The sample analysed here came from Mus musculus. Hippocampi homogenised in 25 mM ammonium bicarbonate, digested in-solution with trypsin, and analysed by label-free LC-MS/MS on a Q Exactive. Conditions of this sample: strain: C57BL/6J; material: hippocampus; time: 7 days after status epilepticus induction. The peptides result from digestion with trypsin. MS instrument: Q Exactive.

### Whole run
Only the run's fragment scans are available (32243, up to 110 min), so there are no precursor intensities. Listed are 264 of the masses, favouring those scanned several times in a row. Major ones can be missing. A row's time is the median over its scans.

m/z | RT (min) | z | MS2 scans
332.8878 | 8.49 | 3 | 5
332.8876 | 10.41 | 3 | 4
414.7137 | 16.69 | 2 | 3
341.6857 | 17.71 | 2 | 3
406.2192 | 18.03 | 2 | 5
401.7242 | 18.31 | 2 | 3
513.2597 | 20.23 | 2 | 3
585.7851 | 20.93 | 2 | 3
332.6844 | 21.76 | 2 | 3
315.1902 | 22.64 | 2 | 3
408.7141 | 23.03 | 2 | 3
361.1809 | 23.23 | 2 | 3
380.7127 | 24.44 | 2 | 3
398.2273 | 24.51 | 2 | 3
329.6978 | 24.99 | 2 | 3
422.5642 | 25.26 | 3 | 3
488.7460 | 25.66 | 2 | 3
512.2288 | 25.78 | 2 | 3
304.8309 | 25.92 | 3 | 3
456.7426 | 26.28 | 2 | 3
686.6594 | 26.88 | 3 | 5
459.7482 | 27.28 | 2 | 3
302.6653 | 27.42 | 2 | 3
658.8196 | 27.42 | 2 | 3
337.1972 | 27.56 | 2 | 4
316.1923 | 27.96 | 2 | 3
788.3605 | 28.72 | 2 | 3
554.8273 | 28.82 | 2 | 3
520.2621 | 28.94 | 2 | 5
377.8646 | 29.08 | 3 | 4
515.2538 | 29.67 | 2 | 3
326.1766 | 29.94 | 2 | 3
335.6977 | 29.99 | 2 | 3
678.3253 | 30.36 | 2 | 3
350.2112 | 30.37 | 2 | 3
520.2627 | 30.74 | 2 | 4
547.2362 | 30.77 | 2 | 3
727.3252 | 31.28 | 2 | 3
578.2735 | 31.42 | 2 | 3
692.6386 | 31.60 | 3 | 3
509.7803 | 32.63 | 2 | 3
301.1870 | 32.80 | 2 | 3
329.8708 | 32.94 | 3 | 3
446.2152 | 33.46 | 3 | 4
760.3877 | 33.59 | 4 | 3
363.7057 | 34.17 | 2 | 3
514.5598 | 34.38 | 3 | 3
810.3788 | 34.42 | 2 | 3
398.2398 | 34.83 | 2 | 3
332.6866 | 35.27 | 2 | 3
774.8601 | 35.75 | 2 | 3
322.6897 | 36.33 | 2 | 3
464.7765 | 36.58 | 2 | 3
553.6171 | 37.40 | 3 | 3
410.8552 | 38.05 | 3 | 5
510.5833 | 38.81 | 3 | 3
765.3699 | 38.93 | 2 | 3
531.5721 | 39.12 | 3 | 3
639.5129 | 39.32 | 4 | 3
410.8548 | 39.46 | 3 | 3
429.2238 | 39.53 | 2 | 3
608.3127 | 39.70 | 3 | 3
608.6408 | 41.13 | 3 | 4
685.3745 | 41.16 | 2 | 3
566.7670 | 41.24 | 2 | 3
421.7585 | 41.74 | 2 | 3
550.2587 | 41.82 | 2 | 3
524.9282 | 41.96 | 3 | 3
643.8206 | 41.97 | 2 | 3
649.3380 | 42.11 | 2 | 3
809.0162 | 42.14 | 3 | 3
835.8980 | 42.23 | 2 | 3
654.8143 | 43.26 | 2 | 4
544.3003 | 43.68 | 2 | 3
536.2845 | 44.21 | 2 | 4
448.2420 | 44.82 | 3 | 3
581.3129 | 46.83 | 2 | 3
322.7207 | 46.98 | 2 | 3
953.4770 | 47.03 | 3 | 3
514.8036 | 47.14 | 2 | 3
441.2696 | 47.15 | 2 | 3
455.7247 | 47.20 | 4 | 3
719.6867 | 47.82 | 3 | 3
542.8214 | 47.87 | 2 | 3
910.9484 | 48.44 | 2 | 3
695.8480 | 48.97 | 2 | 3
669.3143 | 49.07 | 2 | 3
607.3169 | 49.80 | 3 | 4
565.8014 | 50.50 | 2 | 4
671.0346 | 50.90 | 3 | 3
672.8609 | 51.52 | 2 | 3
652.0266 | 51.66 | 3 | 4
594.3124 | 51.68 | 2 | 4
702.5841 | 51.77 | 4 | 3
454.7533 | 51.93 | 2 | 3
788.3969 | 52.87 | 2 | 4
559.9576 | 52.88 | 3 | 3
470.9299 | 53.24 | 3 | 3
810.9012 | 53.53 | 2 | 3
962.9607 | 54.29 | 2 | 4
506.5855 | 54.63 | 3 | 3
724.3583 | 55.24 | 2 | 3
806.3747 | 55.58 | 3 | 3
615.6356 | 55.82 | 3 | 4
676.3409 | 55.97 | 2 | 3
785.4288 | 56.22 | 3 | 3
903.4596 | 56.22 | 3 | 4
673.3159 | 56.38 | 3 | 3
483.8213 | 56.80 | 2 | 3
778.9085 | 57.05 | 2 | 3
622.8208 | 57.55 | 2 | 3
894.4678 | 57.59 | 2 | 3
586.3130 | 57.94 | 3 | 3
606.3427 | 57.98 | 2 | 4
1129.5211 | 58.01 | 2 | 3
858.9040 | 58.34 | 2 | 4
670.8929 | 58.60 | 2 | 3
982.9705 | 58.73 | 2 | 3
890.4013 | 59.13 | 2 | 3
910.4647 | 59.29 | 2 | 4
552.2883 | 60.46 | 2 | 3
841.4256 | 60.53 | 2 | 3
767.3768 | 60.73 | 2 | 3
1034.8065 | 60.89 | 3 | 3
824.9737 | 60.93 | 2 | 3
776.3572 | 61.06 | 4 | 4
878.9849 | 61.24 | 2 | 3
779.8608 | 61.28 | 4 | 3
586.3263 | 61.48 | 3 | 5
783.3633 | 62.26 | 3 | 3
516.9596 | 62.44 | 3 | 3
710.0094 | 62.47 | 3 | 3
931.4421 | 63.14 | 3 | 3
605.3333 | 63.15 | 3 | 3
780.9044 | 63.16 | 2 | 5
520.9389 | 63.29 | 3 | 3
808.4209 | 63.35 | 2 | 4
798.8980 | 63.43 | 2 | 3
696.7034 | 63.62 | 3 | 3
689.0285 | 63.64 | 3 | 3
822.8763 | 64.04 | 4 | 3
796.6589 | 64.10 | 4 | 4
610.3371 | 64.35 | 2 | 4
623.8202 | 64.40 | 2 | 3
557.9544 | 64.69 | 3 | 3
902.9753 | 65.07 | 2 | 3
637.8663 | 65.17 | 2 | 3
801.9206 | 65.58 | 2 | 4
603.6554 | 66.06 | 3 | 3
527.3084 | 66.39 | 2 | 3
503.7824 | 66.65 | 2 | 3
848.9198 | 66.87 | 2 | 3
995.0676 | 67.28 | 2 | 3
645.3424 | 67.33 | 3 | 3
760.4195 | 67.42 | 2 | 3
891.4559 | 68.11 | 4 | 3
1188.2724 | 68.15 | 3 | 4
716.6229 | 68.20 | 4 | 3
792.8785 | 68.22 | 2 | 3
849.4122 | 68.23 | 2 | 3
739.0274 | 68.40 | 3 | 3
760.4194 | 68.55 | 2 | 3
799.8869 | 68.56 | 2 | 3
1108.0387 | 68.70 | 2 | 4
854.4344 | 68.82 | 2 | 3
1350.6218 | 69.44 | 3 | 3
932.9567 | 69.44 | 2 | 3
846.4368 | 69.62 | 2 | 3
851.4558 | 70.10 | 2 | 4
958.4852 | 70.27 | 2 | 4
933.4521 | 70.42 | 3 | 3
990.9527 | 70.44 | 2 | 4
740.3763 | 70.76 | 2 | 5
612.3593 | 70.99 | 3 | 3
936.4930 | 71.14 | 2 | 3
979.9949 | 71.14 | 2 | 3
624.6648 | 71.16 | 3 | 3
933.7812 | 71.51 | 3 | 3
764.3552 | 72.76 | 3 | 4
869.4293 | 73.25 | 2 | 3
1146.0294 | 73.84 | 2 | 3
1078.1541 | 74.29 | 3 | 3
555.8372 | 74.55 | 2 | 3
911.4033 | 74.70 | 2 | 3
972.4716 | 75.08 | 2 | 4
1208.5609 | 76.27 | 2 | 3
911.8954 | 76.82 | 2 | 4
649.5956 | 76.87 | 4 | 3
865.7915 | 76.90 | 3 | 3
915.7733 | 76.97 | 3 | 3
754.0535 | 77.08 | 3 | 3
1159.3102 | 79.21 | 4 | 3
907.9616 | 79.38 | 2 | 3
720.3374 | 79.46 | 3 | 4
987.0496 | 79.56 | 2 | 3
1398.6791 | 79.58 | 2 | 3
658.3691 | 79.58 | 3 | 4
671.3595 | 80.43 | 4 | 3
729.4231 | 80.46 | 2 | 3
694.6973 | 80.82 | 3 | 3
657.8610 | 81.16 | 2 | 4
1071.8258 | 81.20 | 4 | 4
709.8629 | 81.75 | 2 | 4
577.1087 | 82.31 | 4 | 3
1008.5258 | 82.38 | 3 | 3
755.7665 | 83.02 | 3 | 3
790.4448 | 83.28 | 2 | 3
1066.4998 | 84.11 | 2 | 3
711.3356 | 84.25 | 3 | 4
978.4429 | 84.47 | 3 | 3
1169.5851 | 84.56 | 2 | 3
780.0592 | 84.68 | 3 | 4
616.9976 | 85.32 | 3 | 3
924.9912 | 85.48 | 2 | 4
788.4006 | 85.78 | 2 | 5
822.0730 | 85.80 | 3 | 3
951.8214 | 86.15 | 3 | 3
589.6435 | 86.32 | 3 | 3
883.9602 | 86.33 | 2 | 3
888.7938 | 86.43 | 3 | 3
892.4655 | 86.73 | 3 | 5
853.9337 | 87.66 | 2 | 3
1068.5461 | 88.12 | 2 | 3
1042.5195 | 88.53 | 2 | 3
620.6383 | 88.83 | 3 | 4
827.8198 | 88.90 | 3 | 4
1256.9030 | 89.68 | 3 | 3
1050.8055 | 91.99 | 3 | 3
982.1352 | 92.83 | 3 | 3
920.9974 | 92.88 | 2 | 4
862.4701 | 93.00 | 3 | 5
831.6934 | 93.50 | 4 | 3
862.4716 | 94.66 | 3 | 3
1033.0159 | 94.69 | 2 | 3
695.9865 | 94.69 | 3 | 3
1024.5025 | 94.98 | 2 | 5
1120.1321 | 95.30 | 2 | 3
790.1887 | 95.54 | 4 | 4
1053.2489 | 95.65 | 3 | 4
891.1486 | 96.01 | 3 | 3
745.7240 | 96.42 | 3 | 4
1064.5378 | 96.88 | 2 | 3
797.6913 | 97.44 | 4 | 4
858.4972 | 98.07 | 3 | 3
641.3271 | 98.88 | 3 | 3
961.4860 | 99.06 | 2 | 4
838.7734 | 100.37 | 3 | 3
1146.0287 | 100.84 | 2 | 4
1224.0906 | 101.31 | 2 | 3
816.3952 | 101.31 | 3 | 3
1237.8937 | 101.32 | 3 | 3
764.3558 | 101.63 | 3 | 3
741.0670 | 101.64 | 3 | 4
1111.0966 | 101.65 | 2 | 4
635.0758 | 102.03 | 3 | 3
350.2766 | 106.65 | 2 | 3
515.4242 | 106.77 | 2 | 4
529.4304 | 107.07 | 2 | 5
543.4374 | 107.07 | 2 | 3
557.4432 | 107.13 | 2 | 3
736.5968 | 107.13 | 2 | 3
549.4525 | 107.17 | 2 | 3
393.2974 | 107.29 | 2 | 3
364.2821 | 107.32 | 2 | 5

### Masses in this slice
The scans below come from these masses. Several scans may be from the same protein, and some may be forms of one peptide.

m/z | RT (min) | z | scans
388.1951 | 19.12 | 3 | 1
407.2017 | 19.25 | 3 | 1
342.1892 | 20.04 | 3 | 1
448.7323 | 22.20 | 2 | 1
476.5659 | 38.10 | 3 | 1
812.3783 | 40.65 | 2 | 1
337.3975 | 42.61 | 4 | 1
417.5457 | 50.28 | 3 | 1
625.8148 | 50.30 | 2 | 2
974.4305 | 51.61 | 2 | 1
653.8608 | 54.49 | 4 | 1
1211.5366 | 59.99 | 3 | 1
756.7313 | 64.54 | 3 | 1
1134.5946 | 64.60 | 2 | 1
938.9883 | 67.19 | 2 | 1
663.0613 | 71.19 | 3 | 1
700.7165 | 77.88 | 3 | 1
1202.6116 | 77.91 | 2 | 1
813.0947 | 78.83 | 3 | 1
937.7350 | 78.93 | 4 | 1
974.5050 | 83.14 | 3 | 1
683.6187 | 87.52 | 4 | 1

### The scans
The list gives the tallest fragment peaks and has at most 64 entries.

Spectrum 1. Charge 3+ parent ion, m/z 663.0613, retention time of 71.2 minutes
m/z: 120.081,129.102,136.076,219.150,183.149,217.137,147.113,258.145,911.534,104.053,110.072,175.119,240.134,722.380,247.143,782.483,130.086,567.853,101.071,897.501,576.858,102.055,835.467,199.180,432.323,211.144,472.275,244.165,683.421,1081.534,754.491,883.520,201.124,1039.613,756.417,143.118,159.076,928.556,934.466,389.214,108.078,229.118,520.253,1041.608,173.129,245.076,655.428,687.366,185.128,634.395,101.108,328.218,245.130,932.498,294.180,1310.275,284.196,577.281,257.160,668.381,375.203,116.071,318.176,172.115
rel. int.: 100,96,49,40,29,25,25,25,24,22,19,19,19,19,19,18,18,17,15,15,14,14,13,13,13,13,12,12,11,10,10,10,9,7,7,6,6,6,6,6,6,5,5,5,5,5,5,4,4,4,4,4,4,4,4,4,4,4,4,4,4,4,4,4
Rank 1: SGLIRGVVEKLIGLYNQK (99%)
Identified fragments: [(101.071, "immonium Q"), (101.108, "immonium K"), (102.055, "immonium E"), (129.102, "y1-18"), (130.086, "y1-17"), (136.076, "immonium Y"), (147.113, "y1"), (240.134, "b3-18"), (257.160, "y2-18"), (258.145, "b3"), (284.196, "internal-GLI"), (389.214, "y3"), (567.853, "b11-18^2"), (576.858, "b11^2"), (655.428, "a7"), (683.421, "b7"), (722.380, "y6"), (754.491, "a8"), (782.483, "b8"), (835.467, "y7"), (911.534, "b9"), (1039.613, "b10")]

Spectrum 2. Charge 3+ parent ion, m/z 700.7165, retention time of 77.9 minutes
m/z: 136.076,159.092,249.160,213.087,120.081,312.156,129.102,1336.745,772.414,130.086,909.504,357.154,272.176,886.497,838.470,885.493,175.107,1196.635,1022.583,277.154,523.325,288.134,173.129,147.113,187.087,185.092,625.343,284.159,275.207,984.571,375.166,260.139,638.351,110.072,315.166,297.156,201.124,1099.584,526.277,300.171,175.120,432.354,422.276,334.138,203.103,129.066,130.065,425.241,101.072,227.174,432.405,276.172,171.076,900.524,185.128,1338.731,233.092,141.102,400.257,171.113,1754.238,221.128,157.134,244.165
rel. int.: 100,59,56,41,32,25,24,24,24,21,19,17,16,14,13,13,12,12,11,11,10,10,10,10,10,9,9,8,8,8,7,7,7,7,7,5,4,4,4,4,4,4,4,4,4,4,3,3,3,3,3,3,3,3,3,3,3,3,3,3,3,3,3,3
Rank 1: LYSTWIGGSILASLDTFKK (99%)
Identified fragments: [(120.081, "immonium F"), (129.102, "y1-18"), (130.086, "y1-17"), (136.076, "immonium Y"), (147.113, "y1"), (157.134, "internal-LA-28"), (159.092, "immonium W"), (171.113, "internal-IG"), (173.129, "internal-SI-28"), (185.128, "internal-LA"), (201.124, "internal-SI"), (227.174, "internal-IL"), (249.160, "a2"), (260.139, "internal-TW-28"), (272.176, "internal-WI-28"), (275.207, "y2"), (276.172, "internal-FK"), (277.154, "b2"), (288.134, "internal-TW"), (300.171, "internal-WI"), (315.166, "internal-IGGS"), (357.154, "internal-STW-18"), (375.166, "internal-STW"), (422.276, "y3"), (523.325, "y4"), (638.351, "y5"), (838.470, "y7"), (909.504, "y8"), (1022.583, "y9"), (1336.745, "y13")]
Another precursor seems to contribute: TTPDVIFVFGFR/2 at m/z 699.88, with y1 175.120, b2 203.103, y4 526.277, y5 625.343, y6 772.414, y7 885.493, y8 984.571

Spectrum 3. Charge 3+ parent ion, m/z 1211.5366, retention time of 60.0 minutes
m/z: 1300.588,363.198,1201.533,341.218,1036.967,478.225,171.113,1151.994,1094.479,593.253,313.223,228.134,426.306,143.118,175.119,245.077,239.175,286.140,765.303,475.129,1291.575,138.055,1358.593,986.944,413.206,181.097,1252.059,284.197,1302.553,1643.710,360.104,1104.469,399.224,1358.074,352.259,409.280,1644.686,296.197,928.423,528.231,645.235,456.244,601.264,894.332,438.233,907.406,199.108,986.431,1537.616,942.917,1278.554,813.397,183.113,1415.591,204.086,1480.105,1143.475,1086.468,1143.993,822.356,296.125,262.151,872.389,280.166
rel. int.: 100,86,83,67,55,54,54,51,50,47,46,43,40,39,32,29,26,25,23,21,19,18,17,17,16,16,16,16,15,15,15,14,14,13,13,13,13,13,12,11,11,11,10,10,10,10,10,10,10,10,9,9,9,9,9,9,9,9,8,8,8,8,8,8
Rank 1: unknown

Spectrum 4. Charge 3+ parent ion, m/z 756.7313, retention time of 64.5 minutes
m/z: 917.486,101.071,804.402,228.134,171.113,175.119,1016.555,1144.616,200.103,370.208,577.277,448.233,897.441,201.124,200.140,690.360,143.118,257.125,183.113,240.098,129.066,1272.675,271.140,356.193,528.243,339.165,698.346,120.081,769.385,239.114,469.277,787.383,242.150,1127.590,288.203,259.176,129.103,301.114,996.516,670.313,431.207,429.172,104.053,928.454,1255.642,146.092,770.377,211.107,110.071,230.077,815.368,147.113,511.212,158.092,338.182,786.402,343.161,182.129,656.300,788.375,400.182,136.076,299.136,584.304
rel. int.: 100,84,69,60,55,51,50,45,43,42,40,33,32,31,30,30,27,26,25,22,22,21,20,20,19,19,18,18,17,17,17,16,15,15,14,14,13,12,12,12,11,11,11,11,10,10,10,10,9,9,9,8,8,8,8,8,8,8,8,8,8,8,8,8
Rank 1: VAAQVDGGAQVQQVLNIEC(cam)LR (99%)
Identified fragments: [(101.071, "immonium Q"), (129.066, "internal-GA"), (143.118, "a2"), (158.092, "y1-17"), (171.113, "b2"), (175.119, "y1"), (200.103, "internal-AQ"), (200.140, "internal-QV-28"), (228.134, "internal-QV"), (230.077, "internal-DGG"), (242.150, "b3"), (257.125, "internal-QQ"), (271.140, "internal-AAQ"), (288.203, "y2"), (301.114, "internal-DGGA"), (343.161, "internal-QVD"), (356.193, "internal-QVQ"), (370.208, "b4"), (400.182, "internal-QVDG"), (431.207, "y3-17"), (448.233, "y3"), (469.277, "b5"), (577.277, "y4"), (584.304, "b6"), (690.360, "y5"), (698.346, "b8"), (769.385, "b9"), (787.383, "y6-17"), (804.402, "y6"), (897.441, "b10"), (917.486, "y7"), (996.516, "b11"), (1016.555, "y8"), (1127.590, "y9-17"), (1144.616, "y9"), (1255.642, "y10-17"), (1272.675, "y10")]

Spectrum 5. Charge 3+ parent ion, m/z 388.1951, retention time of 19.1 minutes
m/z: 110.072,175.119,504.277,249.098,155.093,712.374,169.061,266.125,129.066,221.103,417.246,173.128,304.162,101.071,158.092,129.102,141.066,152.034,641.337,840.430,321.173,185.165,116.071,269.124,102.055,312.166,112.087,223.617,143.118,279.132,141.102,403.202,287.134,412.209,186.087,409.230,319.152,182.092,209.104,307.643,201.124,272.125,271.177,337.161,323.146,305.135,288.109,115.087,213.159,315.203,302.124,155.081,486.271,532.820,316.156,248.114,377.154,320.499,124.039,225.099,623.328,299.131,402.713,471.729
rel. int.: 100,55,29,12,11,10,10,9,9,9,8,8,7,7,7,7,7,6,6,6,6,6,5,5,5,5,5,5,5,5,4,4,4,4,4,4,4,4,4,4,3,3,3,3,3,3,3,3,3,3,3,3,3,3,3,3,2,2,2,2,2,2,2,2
Rank 1: GQHQAHSLER (99%)
Identified fragments: [(101.071, "immonium Q"), (102.055, "immonium E"), (110.072, "immonium H"), (112.087, "immonium R-17"), (158.092, "a2"), (169.061, "b2-17"), (173.128, "internal-SL-28"), (175.119, "y1"), (186.087, "b2"), (201.124, "internal-SL"), (209.104, "internal-AH"), (225.099, "internal-HS"), (266.125, "internal-QH"), (287.134, "y2-17"), (304.162, "y2"), (305.135, "b3-18"), (312.166, "y5-18^2"), (321.173, "y5^2"), (323.146, "b3"), (337.161, "internal-HQA"), (412.209, "y7-17^2"), (417.246, "y3"), (486.271, "y4-18"), (504.277, "y4"), (623.328, "y5-18"), (641.337, "y5"), (712.374, "y6"), (840.430, "y7")]

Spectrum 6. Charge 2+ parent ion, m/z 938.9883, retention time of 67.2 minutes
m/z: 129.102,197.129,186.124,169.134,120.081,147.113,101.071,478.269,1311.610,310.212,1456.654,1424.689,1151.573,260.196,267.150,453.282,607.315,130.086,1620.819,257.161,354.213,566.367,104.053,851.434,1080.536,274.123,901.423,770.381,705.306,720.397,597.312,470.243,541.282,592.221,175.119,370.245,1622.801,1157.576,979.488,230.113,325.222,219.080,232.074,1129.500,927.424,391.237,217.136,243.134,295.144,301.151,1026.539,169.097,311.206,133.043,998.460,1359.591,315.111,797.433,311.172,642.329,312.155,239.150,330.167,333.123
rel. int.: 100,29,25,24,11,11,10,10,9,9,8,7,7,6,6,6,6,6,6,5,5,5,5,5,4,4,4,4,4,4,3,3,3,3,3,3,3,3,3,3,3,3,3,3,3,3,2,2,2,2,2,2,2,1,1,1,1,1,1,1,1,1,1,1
Rank 1: AGKPVIC(cam)ATQMLESMIK (99%)
Identified fragments: [(101.071, "a2"), (104.053, "immonium M"), (129.102, "y1-18"), (130.086, "y1-17"), (133.043, "immonium C(cam)"), (147.113, "y1"), (239.150, "b3-18"), (257.161, "b3"), (260.196, "y2"), (301.151, "internal-ATQ"), (310.212, "internal-PVI"), (312.155, "internal-LES-18"), (315.111, "internal-C(cam)AT-18"), (325.222, "internal-KPV"), (330.167, "internal-LES"), (333.123, "internal-C(cam)AT"), (354.213, "b4"), (391.237, "y3"), (453.282, "b5"), (470.243, "internal-PVIC(cam)"), (478.269, "y4"), (541.282, "internal-PVIC(cam)A"), (566.367, "b6"), (607.315, "y5"), (642.329, "internal-PVIC(cam)AT"), (720.397, "y6"), (797.433, "b8"), (851.434, "y7"), (979.488, "y8"), (1026.539, "b10"), (1080.536, "y9"), (1151.573, "y10"), (1157.576, "b11"), (1311.610, "y11"), (1424.689, "y12"), (1620.819, "y14")]

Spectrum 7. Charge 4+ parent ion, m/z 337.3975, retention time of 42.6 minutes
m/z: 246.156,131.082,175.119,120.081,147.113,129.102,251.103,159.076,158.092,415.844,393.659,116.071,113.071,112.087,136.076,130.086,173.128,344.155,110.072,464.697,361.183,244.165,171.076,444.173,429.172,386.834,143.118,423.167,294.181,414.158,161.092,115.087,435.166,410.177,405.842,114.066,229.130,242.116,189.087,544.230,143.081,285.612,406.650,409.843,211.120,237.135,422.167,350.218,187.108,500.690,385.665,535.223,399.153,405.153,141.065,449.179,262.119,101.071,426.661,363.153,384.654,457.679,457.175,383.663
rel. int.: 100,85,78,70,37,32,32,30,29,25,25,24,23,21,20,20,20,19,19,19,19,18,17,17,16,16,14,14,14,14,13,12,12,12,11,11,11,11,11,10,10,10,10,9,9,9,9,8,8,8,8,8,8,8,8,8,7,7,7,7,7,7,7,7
Rank 1: TSASIGSLC(cam)ADAR with a calcium ion in place of two protons (+37.947 Da); the site is not settled (40%)
Identified fragments: [(112.087, "immonium R-17"), (158.092, "y1-17"), (161.092, "a2"), (171.076, "b2-18"), (175.119, "y1"), (189.087, "b2"), (229.130, "y2-17"), (242.116, "b3-18"), (246.156, "y2"), (406.650, "y7-18^2"), (435.166, "y8-18^2"), (444.173, "y8^2"), (535.223, "y10-18^2"), (544.230, "y10^2")]

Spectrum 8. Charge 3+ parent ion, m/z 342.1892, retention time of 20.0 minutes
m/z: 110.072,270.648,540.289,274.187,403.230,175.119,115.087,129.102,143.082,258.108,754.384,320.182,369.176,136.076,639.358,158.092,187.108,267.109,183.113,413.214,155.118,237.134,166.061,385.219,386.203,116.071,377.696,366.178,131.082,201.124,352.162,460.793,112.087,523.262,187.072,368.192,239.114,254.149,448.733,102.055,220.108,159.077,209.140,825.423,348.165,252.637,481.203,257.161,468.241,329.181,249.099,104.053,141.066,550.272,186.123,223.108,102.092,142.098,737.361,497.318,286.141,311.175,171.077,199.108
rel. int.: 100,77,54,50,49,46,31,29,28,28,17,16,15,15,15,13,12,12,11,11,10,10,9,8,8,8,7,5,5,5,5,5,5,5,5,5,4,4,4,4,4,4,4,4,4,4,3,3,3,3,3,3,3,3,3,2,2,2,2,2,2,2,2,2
Rank 1: KAADVHEVR (99%)
Identified fragments: [(102.055, "immonium E"), (110.072, "immonium H"), (112.087, "immonium R-17"), (115.087, "internal-AA-28"), (143.082, "internal-AA"), (158.092, "y1-17"), (159.077, "internal-AD-28"), (175.119, "y1"), (183.113, "b2-17"), (187.072, "internal-AD"), (209.140, "internal-VH-28"), (237.134, "internal-VH"), (239.114, "internal-HE-28"), (249.099, "internal-HE-18"), (254.149, "b3-17"), (257.161, "y2-17"), (258.108, "internal-AAD"), (267.109, "internal-HE"), (270.648, "y4^2"), (274.187, "y2"), (286.141, "internal-ADV"), (311.175, "y5-18^2"), (320.182, "y5^2"), (348.165, "internal-VHE-18"), (352.162, "internal-DVH"), (366.178, "internal-VHE"), (368.192, "b4-18"), (369.176, "b4-17"), (377.696, "y6^2"), (385.219, "y3-18"), (386.203, "b4"), (403.230, "y3"), (413.214, "y7^2"), (448.733, "y8^2"), (468.241, "b5-17"), (481.203, "internal-DVHE"), (523.262, "y4-17"), (540.289, "y4"), (639.358, "y5"), (737.361, "y6-17"), (754.384, "y6"), (825.423, "y7")]

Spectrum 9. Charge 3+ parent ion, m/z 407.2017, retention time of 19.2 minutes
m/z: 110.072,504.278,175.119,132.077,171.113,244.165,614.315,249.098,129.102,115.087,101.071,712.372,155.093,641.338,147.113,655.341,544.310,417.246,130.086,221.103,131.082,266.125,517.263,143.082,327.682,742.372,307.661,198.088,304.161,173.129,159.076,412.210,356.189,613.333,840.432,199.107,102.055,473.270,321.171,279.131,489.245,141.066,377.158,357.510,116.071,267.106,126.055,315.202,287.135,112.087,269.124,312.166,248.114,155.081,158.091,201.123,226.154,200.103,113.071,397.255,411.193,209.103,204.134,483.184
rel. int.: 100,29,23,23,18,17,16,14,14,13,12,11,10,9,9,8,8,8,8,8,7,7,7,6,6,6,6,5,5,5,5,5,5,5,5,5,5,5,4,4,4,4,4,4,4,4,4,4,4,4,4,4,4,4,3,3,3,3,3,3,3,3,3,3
Relative to scan 5, this peptide measures about 57.02 Da heavier. Recurring here: that scan's y1, y2, y3, y4, y5, y5^2, y6 and y7.
Rank 1: (cam)-GQHQAHSLER (65%)
Identified fragments: [(101.071, "immonium Q"), (102.055, "immonium E"), (110.072, "immonium H"), (112.087, "immonium R-17"), (158.091, "y1-17"), (175.119, "y1"), (287.135, "y2-17"), (304.161, "y2"), (312.166, "y5-18^2"), (321.171, "y5^2"), (412.210, "y7-17^2"), (417.246, "y3"), (489.245, "y8^2"), (504.278, "y4"), (641.338, "y5"), (712.372, "y6"), (840.432, "y7")]

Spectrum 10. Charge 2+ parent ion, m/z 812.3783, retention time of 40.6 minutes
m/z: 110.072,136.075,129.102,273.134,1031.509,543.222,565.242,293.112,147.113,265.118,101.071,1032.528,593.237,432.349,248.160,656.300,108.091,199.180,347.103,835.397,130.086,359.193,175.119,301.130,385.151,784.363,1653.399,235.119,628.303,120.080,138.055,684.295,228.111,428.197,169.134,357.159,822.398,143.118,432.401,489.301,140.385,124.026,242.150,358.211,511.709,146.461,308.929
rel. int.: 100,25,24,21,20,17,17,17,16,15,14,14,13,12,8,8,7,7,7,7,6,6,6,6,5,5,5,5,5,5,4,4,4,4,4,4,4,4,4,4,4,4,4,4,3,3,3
Rank 1: YEYHPVC(cam)ADLQTK (99%)
Identified fragments: [(101.071, "immonium Q"), (110.072, "immonium H"), (129.102, "y1-18"), (130.086, "y1-17"), (136.075, "immonium Y"), (147.113, "y1"), (235.119, "internal-HP"), (242.150, "internal-LQ"), (248.160, "y2"), (265.118, "a2"), (273.134, "internal-YH-28"), (293.112, "b2"), (301.130, "internal-YH"), (347.103, "internal-C(cam)AD"), (357.159, "internal-PVC(cam)"), (358.211, "y3-18"), (359.193, "y3-17"), (428.197, "internal-PVC(cam)A"), (489.301, "y4"), (543.222, "internal-PVC(cam)AD"), (565.242, "a4"), (593.237, "b4"), (835.397, "y7"), (1031.509, "y9")]

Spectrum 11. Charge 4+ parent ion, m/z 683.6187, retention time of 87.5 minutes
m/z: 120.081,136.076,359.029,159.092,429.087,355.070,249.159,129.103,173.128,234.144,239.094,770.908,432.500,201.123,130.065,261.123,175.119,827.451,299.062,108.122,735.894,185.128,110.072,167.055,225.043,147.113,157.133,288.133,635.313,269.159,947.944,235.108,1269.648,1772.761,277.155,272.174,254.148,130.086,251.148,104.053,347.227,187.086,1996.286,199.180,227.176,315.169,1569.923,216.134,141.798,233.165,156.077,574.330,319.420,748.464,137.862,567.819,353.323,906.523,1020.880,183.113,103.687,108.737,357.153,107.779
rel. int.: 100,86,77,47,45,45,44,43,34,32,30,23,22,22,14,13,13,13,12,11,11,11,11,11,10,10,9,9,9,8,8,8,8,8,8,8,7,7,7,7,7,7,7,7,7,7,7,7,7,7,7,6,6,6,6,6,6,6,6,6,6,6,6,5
Against scan 2, this peptide measures about 631.32 Da heavier. Shared peaks include that scan's b2 and y1. Moved by the same mass: that scan's y2 to 906.523 (y7 here), y5 to 1269.648 (y10 here).
Rank 1: LYSTWIGGSILASLDTFKKMWVSK (90%)
Identified fragments: [(104.053, "immonium M"), (120.081, "immonium F"), (129.103, "y1-18"), (130.086, "y1-17"), (136.076, "immonium Y"), (147.113, "y1"), (159.092, "immonium W"), (216.134, "y2-18"), (234.144, "y2"), (249.159, "a2"), (251.148, "y4-18^2"), (277.155, "b2"), (770.908, "y13^2"), (827.451, "y14^2"), (906.523, "y7"), (1269.648, "y10")]

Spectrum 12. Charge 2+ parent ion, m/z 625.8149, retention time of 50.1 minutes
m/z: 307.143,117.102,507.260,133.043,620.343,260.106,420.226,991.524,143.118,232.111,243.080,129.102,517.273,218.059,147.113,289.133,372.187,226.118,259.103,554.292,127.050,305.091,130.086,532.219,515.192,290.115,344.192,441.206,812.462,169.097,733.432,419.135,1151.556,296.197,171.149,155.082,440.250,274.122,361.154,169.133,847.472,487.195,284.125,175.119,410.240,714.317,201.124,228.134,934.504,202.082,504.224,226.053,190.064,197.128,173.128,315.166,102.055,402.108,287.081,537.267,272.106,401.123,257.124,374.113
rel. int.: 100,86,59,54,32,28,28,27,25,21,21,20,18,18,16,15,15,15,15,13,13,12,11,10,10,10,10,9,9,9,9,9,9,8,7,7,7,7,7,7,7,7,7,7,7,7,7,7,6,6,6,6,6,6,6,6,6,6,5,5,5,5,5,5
Rank 1: VC(cam)GSNLLSIC(cam)K (99%)
Identified fragments: [(129.102, "y1-18"), (130.086, "y1-17"), (133.043, "immonium C(cam)"), (147.113, "y1"), (232.111, "a2"), (259.103, "internal-GSN"), (260.106, "b2"), (287.081, "internal-C(cam)GS-18"), (289.133, "a3"), (290.115, "y2-17"), (305.091, "internal-C(cam)GS"), (307.143, "y2"), (315.166, "internal-SNL"), (361.154, "internal-SIC(cam)"), (372.187, "internal-GSNL"), (419.135, "internal-C(cam)GSN"), (420.226, "y3"), (507.260, "y4"), (620.343, "y5"), (733.432, "y6"), (847.472, "y7"), (934.504, "y8"), (991.524, "y9"), (1151.556, "y10")]

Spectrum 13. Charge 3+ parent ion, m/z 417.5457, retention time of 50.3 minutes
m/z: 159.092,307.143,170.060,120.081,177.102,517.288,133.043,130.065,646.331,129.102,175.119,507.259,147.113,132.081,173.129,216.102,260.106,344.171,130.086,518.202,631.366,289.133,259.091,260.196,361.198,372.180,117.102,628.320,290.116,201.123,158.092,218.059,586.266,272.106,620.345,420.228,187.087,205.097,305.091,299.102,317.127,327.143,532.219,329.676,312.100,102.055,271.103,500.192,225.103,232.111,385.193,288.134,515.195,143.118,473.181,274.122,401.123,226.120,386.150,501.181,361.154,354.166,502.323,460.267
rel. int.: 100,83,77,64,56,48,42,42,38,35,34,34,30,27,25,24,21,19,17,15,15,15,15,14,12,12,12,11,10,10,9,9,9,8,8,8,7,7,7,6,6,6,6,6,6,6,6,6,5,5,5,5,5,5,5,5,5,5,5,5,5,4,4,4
The same neutral mass as scan 12, in a different charge state and at about the same time. The peaks in common include scan 12's b2, y1, y2, y3, y4 and y5.
Rank 1: VC(cam)GSNLLSIC(cam)K (99%)
Identified fragments: [(129.102, "y1-18"), (130.086, "y1-17"), (133.043, "immonium C(cam)"), (147.113, "y1"), (232.111, "a2"), (260.106, "b2"), (289.133, "a3"), (290.116, "y2-17"), (305.091, "internal-C(cam)GS"), (307.143, "y2"), (317.127, "b3"), (361.154, "internal-SIC(cam)"), (386.150, "b4-18"), (420.228, "y3"), (500.192, "b5-18"), (501.181, "b5-17"), (507.259, "y4"), (518.202, "b5"), (620.345, "y5")]

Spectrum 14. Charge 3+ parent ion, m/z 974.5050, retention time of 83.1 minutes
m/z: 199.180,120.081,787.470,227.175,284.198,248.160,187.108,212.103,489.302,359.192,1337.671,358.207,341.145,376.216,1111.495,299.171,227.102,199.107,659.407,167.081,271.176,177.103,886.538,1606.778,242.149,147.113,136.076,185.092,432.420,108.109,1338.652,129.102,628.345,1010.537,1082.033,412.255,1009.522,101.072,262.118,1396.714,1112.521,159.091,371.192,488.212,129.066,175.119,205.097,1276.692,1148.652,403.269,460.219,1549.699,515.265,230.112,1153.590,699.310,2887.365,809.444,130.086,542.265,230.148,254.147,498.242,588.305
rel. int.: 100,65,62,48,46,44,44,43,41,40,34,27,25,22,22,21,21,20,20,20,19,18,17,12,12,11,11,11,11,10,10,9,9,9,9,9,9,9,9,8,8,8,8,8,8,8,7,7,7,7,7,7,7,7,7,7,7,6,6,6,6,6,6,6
Rank 1: LLGFGSALLDNVDPNPENFVGAGIIQTK + a sodium ion in place of a proton (+21.982 Da) (site open) (40%)
Identified fragments: [(101.072, "immonium Q"), (120.081, "immonium F"), (129.066, "internal-GA"), (129.102, "y1-18"), (130.086, "y1-17"), (147.113, "y1"), (177.103, "internal-GF-28"), (199.107, "internal-PE-28"), (199.180, "a2"), (205.097, "internal-GF"), (212.103, "internal-PN"), (227.102, "internal-PE"), (227.175, "b2"), (230.112, "internal-QT"), (230.148, "y2-18"), (242.149, "internal-IQ"), (248.160, "y2"), (262.118, "internal-NF"), (284.198, "b3"), (299.171, "internal-GAGI"), (341.145, "internal-NPE"), (358.207, "y3-18"), (359.192, "y3-17"), (376.216, "y3"), (412.255, "internal-GIIQ"), (488.212, "internal-PENF"), (489.302, "y4"), (628.345, "b7-18"), (659.407, "y6"), (699.310, "internal-PNPENF"), (787.470, "y8"), (886.538, "y9"), (1009.522, "b10"), (1082.033, "y20^2"), (1276.692, "y12"), (1337.671, "b13")]

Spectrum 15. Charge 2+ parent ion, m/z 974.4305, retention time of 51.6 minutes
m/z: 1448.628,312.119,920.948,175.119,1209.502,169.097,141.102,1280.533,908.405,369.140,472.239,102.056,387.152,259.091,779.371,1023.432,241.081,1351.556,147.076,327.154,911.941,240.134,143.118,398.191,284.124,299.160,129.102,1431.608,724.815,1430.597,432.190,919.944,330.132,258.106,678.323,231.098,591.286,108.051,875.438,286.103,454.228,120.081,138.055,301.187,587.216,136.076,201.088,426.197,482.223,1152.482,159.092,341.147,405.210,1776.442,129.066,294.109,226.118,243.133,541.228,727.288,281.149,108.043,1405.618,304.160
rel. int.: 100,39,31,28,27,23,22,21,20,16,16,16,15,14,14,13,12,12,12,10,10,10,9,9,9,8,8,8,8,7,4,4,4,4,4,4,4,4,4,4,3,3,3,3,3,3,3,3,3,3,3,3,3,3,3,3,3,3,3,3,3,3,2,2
Rank 1: EEAGLPAAGEDETSWTER (99%)
Identified fragments: [(102.056, "a1"), (129.066, "internal-AG"), (141.102, "internal-PA-28"), (159.092, "immonium W"), (169.097, "internal-PA"), (175.119, "y1"), (201.088, "internal-EA"), (231.098, "a2"), (240.134, "internal-PAA"), (241.081, "b2-18"), (258.106, "internal-EAG"), (259.091, "b2"), (304.160, "y2"), (312.119, "b3-18"), (330.132, "b3"), (369.140, "b4-18"), (387.152, "b4"), (405.210, "y3"), (426.197, "internal-PAAGE"), (482.223, "b5-18"), (541.228, "internal-PAAGED"), (591.286, "y4"), (678.323, "y5"), (724.815, "y13^2"), (779.371, "y6"), (908.405, "y7"), (1023.432, "y8"), (1152.482, "y9"), (1209.502, "y10"), (1280.533, "y11"), (1351.556, "y12"), (1430.597, "y13-18"), (1431.608, "y13-17"), (1448.628, "y13")]

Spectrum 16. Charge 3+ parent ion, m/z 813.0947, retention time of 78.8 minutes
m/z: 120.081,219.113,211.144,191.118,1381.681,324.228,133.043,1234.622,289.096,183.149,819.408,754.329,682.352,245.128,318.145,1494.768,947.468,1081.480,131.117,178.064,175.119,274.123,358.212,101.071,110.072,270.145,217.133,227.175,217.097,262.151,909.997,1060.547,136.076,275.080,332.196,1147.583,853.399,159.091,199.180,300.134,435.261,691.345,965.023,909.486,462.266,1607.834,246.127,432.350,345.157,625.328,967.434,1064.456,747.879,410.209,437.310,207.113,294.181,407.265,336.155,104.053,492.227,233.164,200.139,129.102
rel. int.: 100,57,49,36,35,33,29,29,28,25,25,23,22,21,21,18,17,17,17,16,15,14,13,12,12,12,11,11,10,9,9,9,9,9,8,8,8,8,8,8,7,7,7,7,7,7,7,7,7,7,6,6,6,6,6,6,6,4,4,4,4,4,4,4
Rank 1: FALC(cam)QPLLLFSSLQHGYSLSR (99%)
Identified fragments: [(101.071, "immonium Q"), (110.072, "immonium H"), (120.081, "immonium F"), (133.043, "immonium C(cam)"), (136.076, "immonium Y"), (175.119, "y1"), (183.149, "internal-PL-28"), (191.118, "a2"), (199.180, "internal-LL-28"), (211.144, "internal-PL"), (219.113, "b2"), (227.175, "internal-LL"), (245.128, "y2-17"), (246.127, "internal-LC(cam)-28"), (262.151, "y2"), (274.123, "internal-LC(cam)"), (289.096, "internal-C(cam)Q"), (324.228, "internal-PLL"), (332.196, "b3"), (345.157, "internal-ALC(cam)"), (358.212, "y3-17"), (410.209, "y7^2"), (437.310, "internal-PLLL"), (462.266, "y4"), (492.227, "b4"), (625.328, "y5"), (682.352, "y6"), (691.345, "y12^2"), (747.879, "y13^2"), (819.408, "y7"), (909.486, "y16^2"), (947.468, "y8"), (965.023, "y17-17^2"), (1060.547, "y9"), (1147.583, "y10"), (1234.622, "y11"), (1381.681, "y12"), (1494.768, "y13"), (1607.834, "y14")]

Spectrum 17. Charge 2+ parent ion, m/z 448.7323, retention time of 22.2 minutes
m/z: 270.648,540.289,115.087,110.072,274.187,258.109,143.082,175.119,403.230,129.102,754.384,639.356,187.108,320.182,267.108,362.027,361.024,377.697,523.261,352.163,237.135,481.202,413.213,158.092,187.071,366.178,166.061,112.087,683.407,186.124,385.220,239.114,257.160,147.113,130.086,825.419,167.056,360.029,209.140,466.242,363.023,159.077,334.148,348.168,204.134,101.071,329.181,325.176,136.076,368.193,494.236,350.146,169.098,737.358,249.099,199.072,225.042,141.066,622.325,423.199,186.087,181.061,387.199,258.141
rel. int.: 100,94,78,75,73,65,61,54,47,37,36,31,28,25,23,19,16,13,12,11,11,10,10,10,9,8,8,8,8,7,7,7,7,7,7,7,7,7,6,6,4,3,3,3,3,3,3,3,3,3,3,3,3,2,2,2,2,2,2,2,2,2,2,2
Relative to scan 8, the neutral mass is about 128.10 Da lighter. The peaks in common include that scan's y4, y4^2, y5, y5^2, y6, y6^2, y7 and y7^2. Shifted by that mass: that scan's b4 to 258.109 (b3 here).
Rank 1: AADVHEVR (99%)
Identified fragments: [(110.072, "immonium H"), (112.087, "immonium R-17"), (115.087, "a2"), (143.082, "b2"), (158.092, "y1-17"), (159.077, "internal-AD-28"), (175.119, "y1"), (187.071, "internal-AD"), (209.140, "internal-VH-28"), (237.135, "internal-VH"), (239.114, "internal-HE-28"), (249.099, "internal-HE-18"), (257.160, "y2-17"), (258.109, "b3"), (267.108, "internal-HE"), (270.648, "y4^2"), (274.187, "y2"), (320.182, "y5^2"), (348.168, "internal-VHE-18"), (352.163, "internal-DVH"), (366.178, "internal-VHE"), (377.697, "y6^2"), (385.220, "y3-18"), (403.230, "y3"), (413.213, "y7^2"), (423.199, "internal-ADVH"), (466.242, "a5"), (481.202, "internal-DVHE"), (494.236, "b5"), (523.261, "y4-17"), (540.289, "y4"), (622.325, "y5-17"), (639.356, "y5"), (737.358, "y6-17"), (754.384, "y6"), (825.419, "y7")]

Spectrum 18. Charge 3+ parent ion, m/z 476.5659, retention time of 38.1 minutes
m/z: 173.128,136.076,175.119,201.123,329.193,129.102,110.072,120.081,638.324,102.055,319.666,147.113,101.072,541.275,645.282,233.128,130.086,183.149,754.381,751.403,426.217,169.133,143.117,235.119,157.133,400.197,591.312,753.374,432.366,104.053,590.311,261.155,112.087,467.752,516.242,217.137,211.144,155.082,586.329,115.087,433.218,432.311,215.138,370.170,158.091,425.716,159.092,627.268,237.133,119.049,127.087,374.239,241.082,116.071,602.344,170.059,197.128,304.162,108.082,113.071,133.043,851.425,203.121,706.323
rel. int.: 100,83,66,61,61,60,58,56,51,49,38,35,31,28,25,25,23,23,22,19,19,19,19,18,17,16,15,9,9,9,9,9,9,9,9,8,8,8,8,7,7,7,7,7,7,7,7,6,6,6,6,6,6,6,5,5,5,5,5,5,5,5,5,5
Rank 1: not identified

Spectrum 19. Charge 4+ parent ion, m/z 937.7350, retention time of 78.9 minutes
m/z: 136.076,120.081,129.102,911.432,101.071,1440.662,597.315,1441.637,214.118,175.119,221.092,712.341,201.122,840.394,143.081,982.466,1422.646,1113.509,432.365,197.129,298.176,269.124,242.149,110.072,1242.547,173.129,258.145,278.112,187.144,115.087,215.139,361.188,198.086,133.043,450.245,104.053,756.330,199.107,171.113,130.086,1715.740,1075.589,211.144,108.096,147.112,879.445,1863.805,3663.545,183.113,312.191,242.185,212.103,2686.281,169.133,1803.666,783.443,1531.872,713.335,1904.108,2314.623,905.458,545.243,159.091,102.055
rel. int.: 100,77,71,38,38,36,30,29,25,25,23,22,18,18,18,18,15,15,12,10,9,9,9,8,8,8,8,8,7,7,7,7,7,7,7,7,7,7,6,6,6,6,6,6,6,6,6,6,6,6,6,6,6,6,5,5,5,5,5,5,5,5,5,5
Rank 1: YGGTAQSLTLKLPVTINKFFQPTEMAAQDFFQR (90%)
Identified fragments: [(101.071, "immonium Q"), (102.055, "immonium E"), (104.053, "immonium M"), (115.087, "internal-AA-28"), (120.081, "immonium F"), (136.076, "immonium Y"), (143.081, "internal-AA"), (169.133, "internal-PV-28"), (171.113, "internal-PT-28"), (173.129, "internal-SL-28"), (175.119, "y1"), (183.113, "internal-SL-18"), (187.144, "internal-LT-28"), (197.129, "internal-PV"), (199.107, "internal-PT"), (201.122, "internal-SL"), (211.144, "internal-LP"), (215.139, "internal-LT"), (221.092, "b2"), (242.185, "internal-LK"), (278.112, "b3"), (298.176, "internal-PVT"), (450.245, "y3"), (597.315, "y4"), (712.341, "y5"), (840.394, "y6"), (911.432, "y7"), (982.466, "y8"), (1113.509, "y9"), (1242.547, "y10"), (1422.646, "y12-18"), (1440.662, "y12")]

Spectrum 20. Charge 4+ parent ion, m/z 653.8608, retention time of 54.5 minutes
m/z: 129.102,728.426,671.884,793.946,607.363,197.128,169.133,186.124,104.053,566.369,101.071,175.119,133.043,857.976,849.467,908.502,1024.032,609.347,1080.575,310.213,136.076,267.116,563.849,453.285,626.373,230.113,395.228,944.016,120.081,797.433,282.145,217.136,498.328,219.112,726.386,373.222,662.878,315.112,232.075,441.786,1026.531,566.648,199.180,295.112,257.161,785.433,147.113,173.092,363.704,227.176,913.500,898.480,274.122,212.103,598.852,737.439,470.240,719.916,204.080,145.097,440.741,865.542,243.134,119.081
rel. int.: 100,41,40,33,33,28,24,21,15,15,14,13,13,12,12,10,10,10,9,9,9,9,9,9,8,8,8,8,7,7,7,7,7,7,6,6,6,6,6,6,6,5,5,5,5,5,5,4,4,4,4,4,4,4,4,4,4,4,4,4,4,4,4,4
Against scan 6, this peptide measures about 735.45 Da heavier. The peaks in common include scan 6's b3, b5, b6, b8 and b10.
Rank 1: AGKPVIC(cam)ATQMLESMIKKPRPTR (99%)
Identified fragments: [(101.071, "a2"), (104.053, "immonium M"), (120.081, "b3-18^2"), (133.043, "immonium C(cam)"), (145.097, "internal-AT-28"), (169.133, "internal-PV-28"), (173.092, "internal-AT"), (175.119, "y1"), (186.124, "internal-GK"), (197.128, "internal-PV"), (204.080, "internal-C(cam)A-28"), (212.103, "internal-TQ-18"), (230.113, "internal-TQ"), (232.075, "internal-C(cam)A"), (243.134, "internal-LE"), (257.161, "b3"), (274.122, "internal-IC(cam)"), (310.213, "internal-PVI"), (363.704, "b7^2"), (373.222, "y3"), (440.741, "b9-18^2"), (441.786, "y7^2"), (453.285, "b5"), (470.240, "internal-PVIC(cam)"), (498.328, "y8^2"), (563.849, "y9^2"), (566.369, "b6"), (598.852, "y10-17^2"), (607.363, "y10^2"), (609.347, "y5-17"), (626.373, "y5"), (662.878, "y11-18^2"), (671.884, "y11^2"), (719.916, "y12-17^2"), (728.426, "y12^2"), (737.439, "y6-17"), (785.433, "y13-17^2"), (793.946, "y13^2"), (797.433, "b8"), (849.467, "y14-17^2"), (857.976, "y14^2"), (865.542, "y7-17"), (898.480, "b9"), (908.502, "y15^2"), (944.016, "y16^2"), (1024.032, "y17^2"), (1026.531, "b10"), (1080.575, "y18^2")]

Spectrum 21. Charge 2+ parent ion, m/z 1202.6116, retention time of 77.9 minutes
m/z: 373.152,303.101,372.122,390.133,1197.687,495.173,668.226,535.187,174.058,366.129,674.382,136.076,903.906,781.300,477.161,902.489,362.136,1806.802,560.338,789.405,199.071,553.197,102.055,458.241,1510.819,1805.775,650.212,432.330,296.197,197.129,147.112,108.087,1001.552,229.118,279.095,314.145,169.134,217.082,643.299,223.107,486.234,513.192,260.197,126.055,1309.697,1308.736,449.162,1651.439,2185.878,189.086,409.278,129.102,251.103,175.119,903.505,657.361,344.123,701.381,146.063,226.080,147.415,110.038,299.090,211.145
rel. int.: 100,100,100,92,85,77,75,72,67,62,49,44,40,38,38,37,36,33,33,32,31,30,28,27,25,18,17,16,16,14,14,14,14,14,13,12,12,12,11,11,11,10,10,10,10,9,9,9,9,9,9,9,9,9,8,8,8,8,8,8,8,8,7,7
Rank 1: (ac)-MESYDIIANQPVVIDNGSGVIK (99%)
Identified fragments: [(102.055, "immonium E"), (129.102, "y1-18"), (136.076, "immonium Y"), (146.063, "a1"), (147.112, "y1"), (169.134, "internal-PV-28"), (174.058, "b1"), (189.086, "internal-ES-28"), (197.129, "internal-PV"), (199.071, "internal-ES-18"), (217.082, "internal-ES"), (223.107, "internal-SY-28"), (229.118, "internal-DI"), (251.103, "internal-SY"), (260.197, "y2"), (279.095, "internal-YD"), (296.197, "internal-PVV"), (303.101, "b2"), (314.145, "internal-ANQ"), (362.136, "a3"), (366.129, "internal-SYD"), (372.122, "b3-18"), (390.133, "b3"), (409.278, "internal-PVVI"), (495.173, "internal-ESYD"), (535.187, "b4-18"), (553.197, "b4"), (560.338, "y6"), (650.212, "b5-18"), (657.361, "y7-17"), (668.226, "b5"), (674.382, "y7"), (781.300, "b6"), (789.405, "y8"), (902.489, "y9"), (1001.552, "y10"), (1197.687, "y12"), (1308.736, "y13-17"), (1510.819, "y15")]

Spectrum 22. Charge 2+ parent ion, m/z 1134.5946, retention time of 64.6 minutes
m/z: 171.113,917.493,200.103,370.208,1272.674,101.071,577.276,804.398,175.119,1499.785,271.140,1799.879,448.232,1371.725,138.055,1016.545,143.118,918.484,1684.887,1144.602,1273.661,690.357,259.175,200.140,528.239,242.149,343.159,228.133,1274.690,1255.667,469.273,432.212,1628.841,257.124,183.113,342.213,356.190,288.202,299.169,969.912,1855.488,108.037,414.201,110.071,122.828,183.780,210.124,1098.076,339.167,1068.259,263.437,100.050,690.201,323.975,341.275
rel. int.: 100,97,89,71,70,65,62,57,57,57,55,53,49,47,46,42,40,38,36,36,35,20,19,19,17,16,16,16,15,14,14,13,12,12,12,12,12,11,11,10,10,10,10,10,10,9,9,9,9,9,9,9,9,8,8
Same neutral mass as scan 4, at another charge and at about the same time. Recurring here: that scan's y3, y4, y5, y6, y7, y8, y9 and y10.
Rank 1: VAAQVDGGAQVQQVLNIEC(cam)LR (99%)
Identified fragments: [(101.071, "immonium Q"), (143.118, "a2"), (171.113, "b2"), (175.119, "y1"), (200.103, "internal-AQ"), (200.140, "internal-QV-28"), (228.133, "internal-QV"), (242.149, "b3"), (257.124, "internal-QQ"), (271.140, "internal-AAQ"), (288.202, "y2"), (299.169, "internal-AQV"), (342.213, "a4"), (343.159, "internal-QVD"), (356.190, "internal-QVQ"), (370.208, "b4"), (448.232, "y3"), (469.273, "b5"), (577.276, "y4"), (690.357, "y5"), (804.398, "y6"), (917.493, "y7"), (1016.545, "y8"), (1144.602, "y9"), (1255.667, "y10-17"), (1272.674, "y10"), (1371.725, "y11"), (1499.785, "y12"), (1684.887, "y15"), (1799.879, "y16")]

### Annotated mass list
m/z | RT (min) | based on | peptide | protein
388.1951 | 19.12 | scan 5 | GQHQAHSLER | Plp1
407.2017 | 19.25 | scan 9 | (cam)-GQHQAHSLER (uncertain) | Plp1, if the peptide is right
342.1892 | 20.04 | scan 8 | KAADVHEVR | Pkm
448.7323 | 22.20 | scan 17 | AADVHEVR | Pkm
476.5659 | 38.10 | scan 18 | unassigned | -
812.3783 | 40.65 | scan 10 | YEYHPVC(cam)ADLQTK | Chchd3
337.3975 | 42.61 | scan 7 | TSASIGSLC(cam)ADAR plus a calcium ion in place of two protons (+37.947 Da), site not determined (only a guess) | Plp1, if the peptide is right
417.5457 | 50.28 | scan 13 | VC(cam)GSNLLSIC(cam)K | Plp1
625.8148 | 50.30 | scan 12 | VC(cam)GSNLLSIC(cam)K | Plp1
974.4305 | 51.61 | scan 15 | EEAGLPAAGEDETSWTER | Cspg5
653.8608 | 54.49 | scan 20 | AGKPVIC(cam)ATQMLESMIKKPRPTR | Pkm
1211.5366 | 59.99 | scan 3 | unassigned | -
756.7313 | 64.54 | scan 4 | VAAQVDGGAQVQQVLNIEC(cam)LR | Ap2a1
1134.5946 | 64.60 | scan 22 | VAAQVDGGAQVQQVLNIEC(cam)LR | Ap2a1
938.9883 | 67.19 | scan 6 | AGKPVIC(cam)ATQMLESMIK | Pkm
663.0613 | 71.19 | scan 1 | SGLIRGVVEKLIGLYNQK | Vat1l
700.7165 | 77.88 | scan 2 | LYSTWIGGSILASLDTFKK | Actr1b (or a close relative)
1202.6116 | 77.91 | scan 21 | (ac)-MESYDIIANQPVVIDNGSGVIK | Actr1b
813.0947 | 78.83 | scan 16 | FALC(cam)QPLLLFSSLQHGYSLSR | Tbc1d24
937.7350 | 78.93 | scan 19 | YGGTAQSLTLKLPVTINKFFQPTEMAAQDFFQR | Ap2a1
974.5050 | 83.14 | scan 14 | LLGFGSALLDNVDPNPENFVGAGIIQTK plus a sodium ion in place of a proton (+21.982 Da), site not determined (only a guess) | Ap2a1, if the peptide is right
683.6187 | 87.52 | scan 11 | LYSTWIGGSILASLDTFKKMWVSK | Actr1b (or a close relative)

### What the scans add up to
- Scans 2, 11 and 21: 3 peptides of Beta-centractin (Actr1b, Q8R5C5). These scans cover residues 1-22 and 337-360 of its 376 residues. 2 of the peptides could also come from a close relative.
- Scans 4, 19 and 22: 2 peptides of AP-2 complex subunit alpha-1 (Ap2a1, P17426). These scans cover residues 812-832 and 846-878 of its 977 residues. Scan 14 may belong here too.
- Scans 5, 12 and 13: 2 peptides of Myelin proteolipid protein (Plp1, P60202). These scans cover residues 128-137 and 219-229 of its 277 residues. Scans 7 and 9 may belong here too.
- Scans 6, 8, 17 and 20: 4 peptides of Pyruvate kinase PKM (Pkm, P52480). These scans cover residues 247-255 and 320-342 of its 531 residues.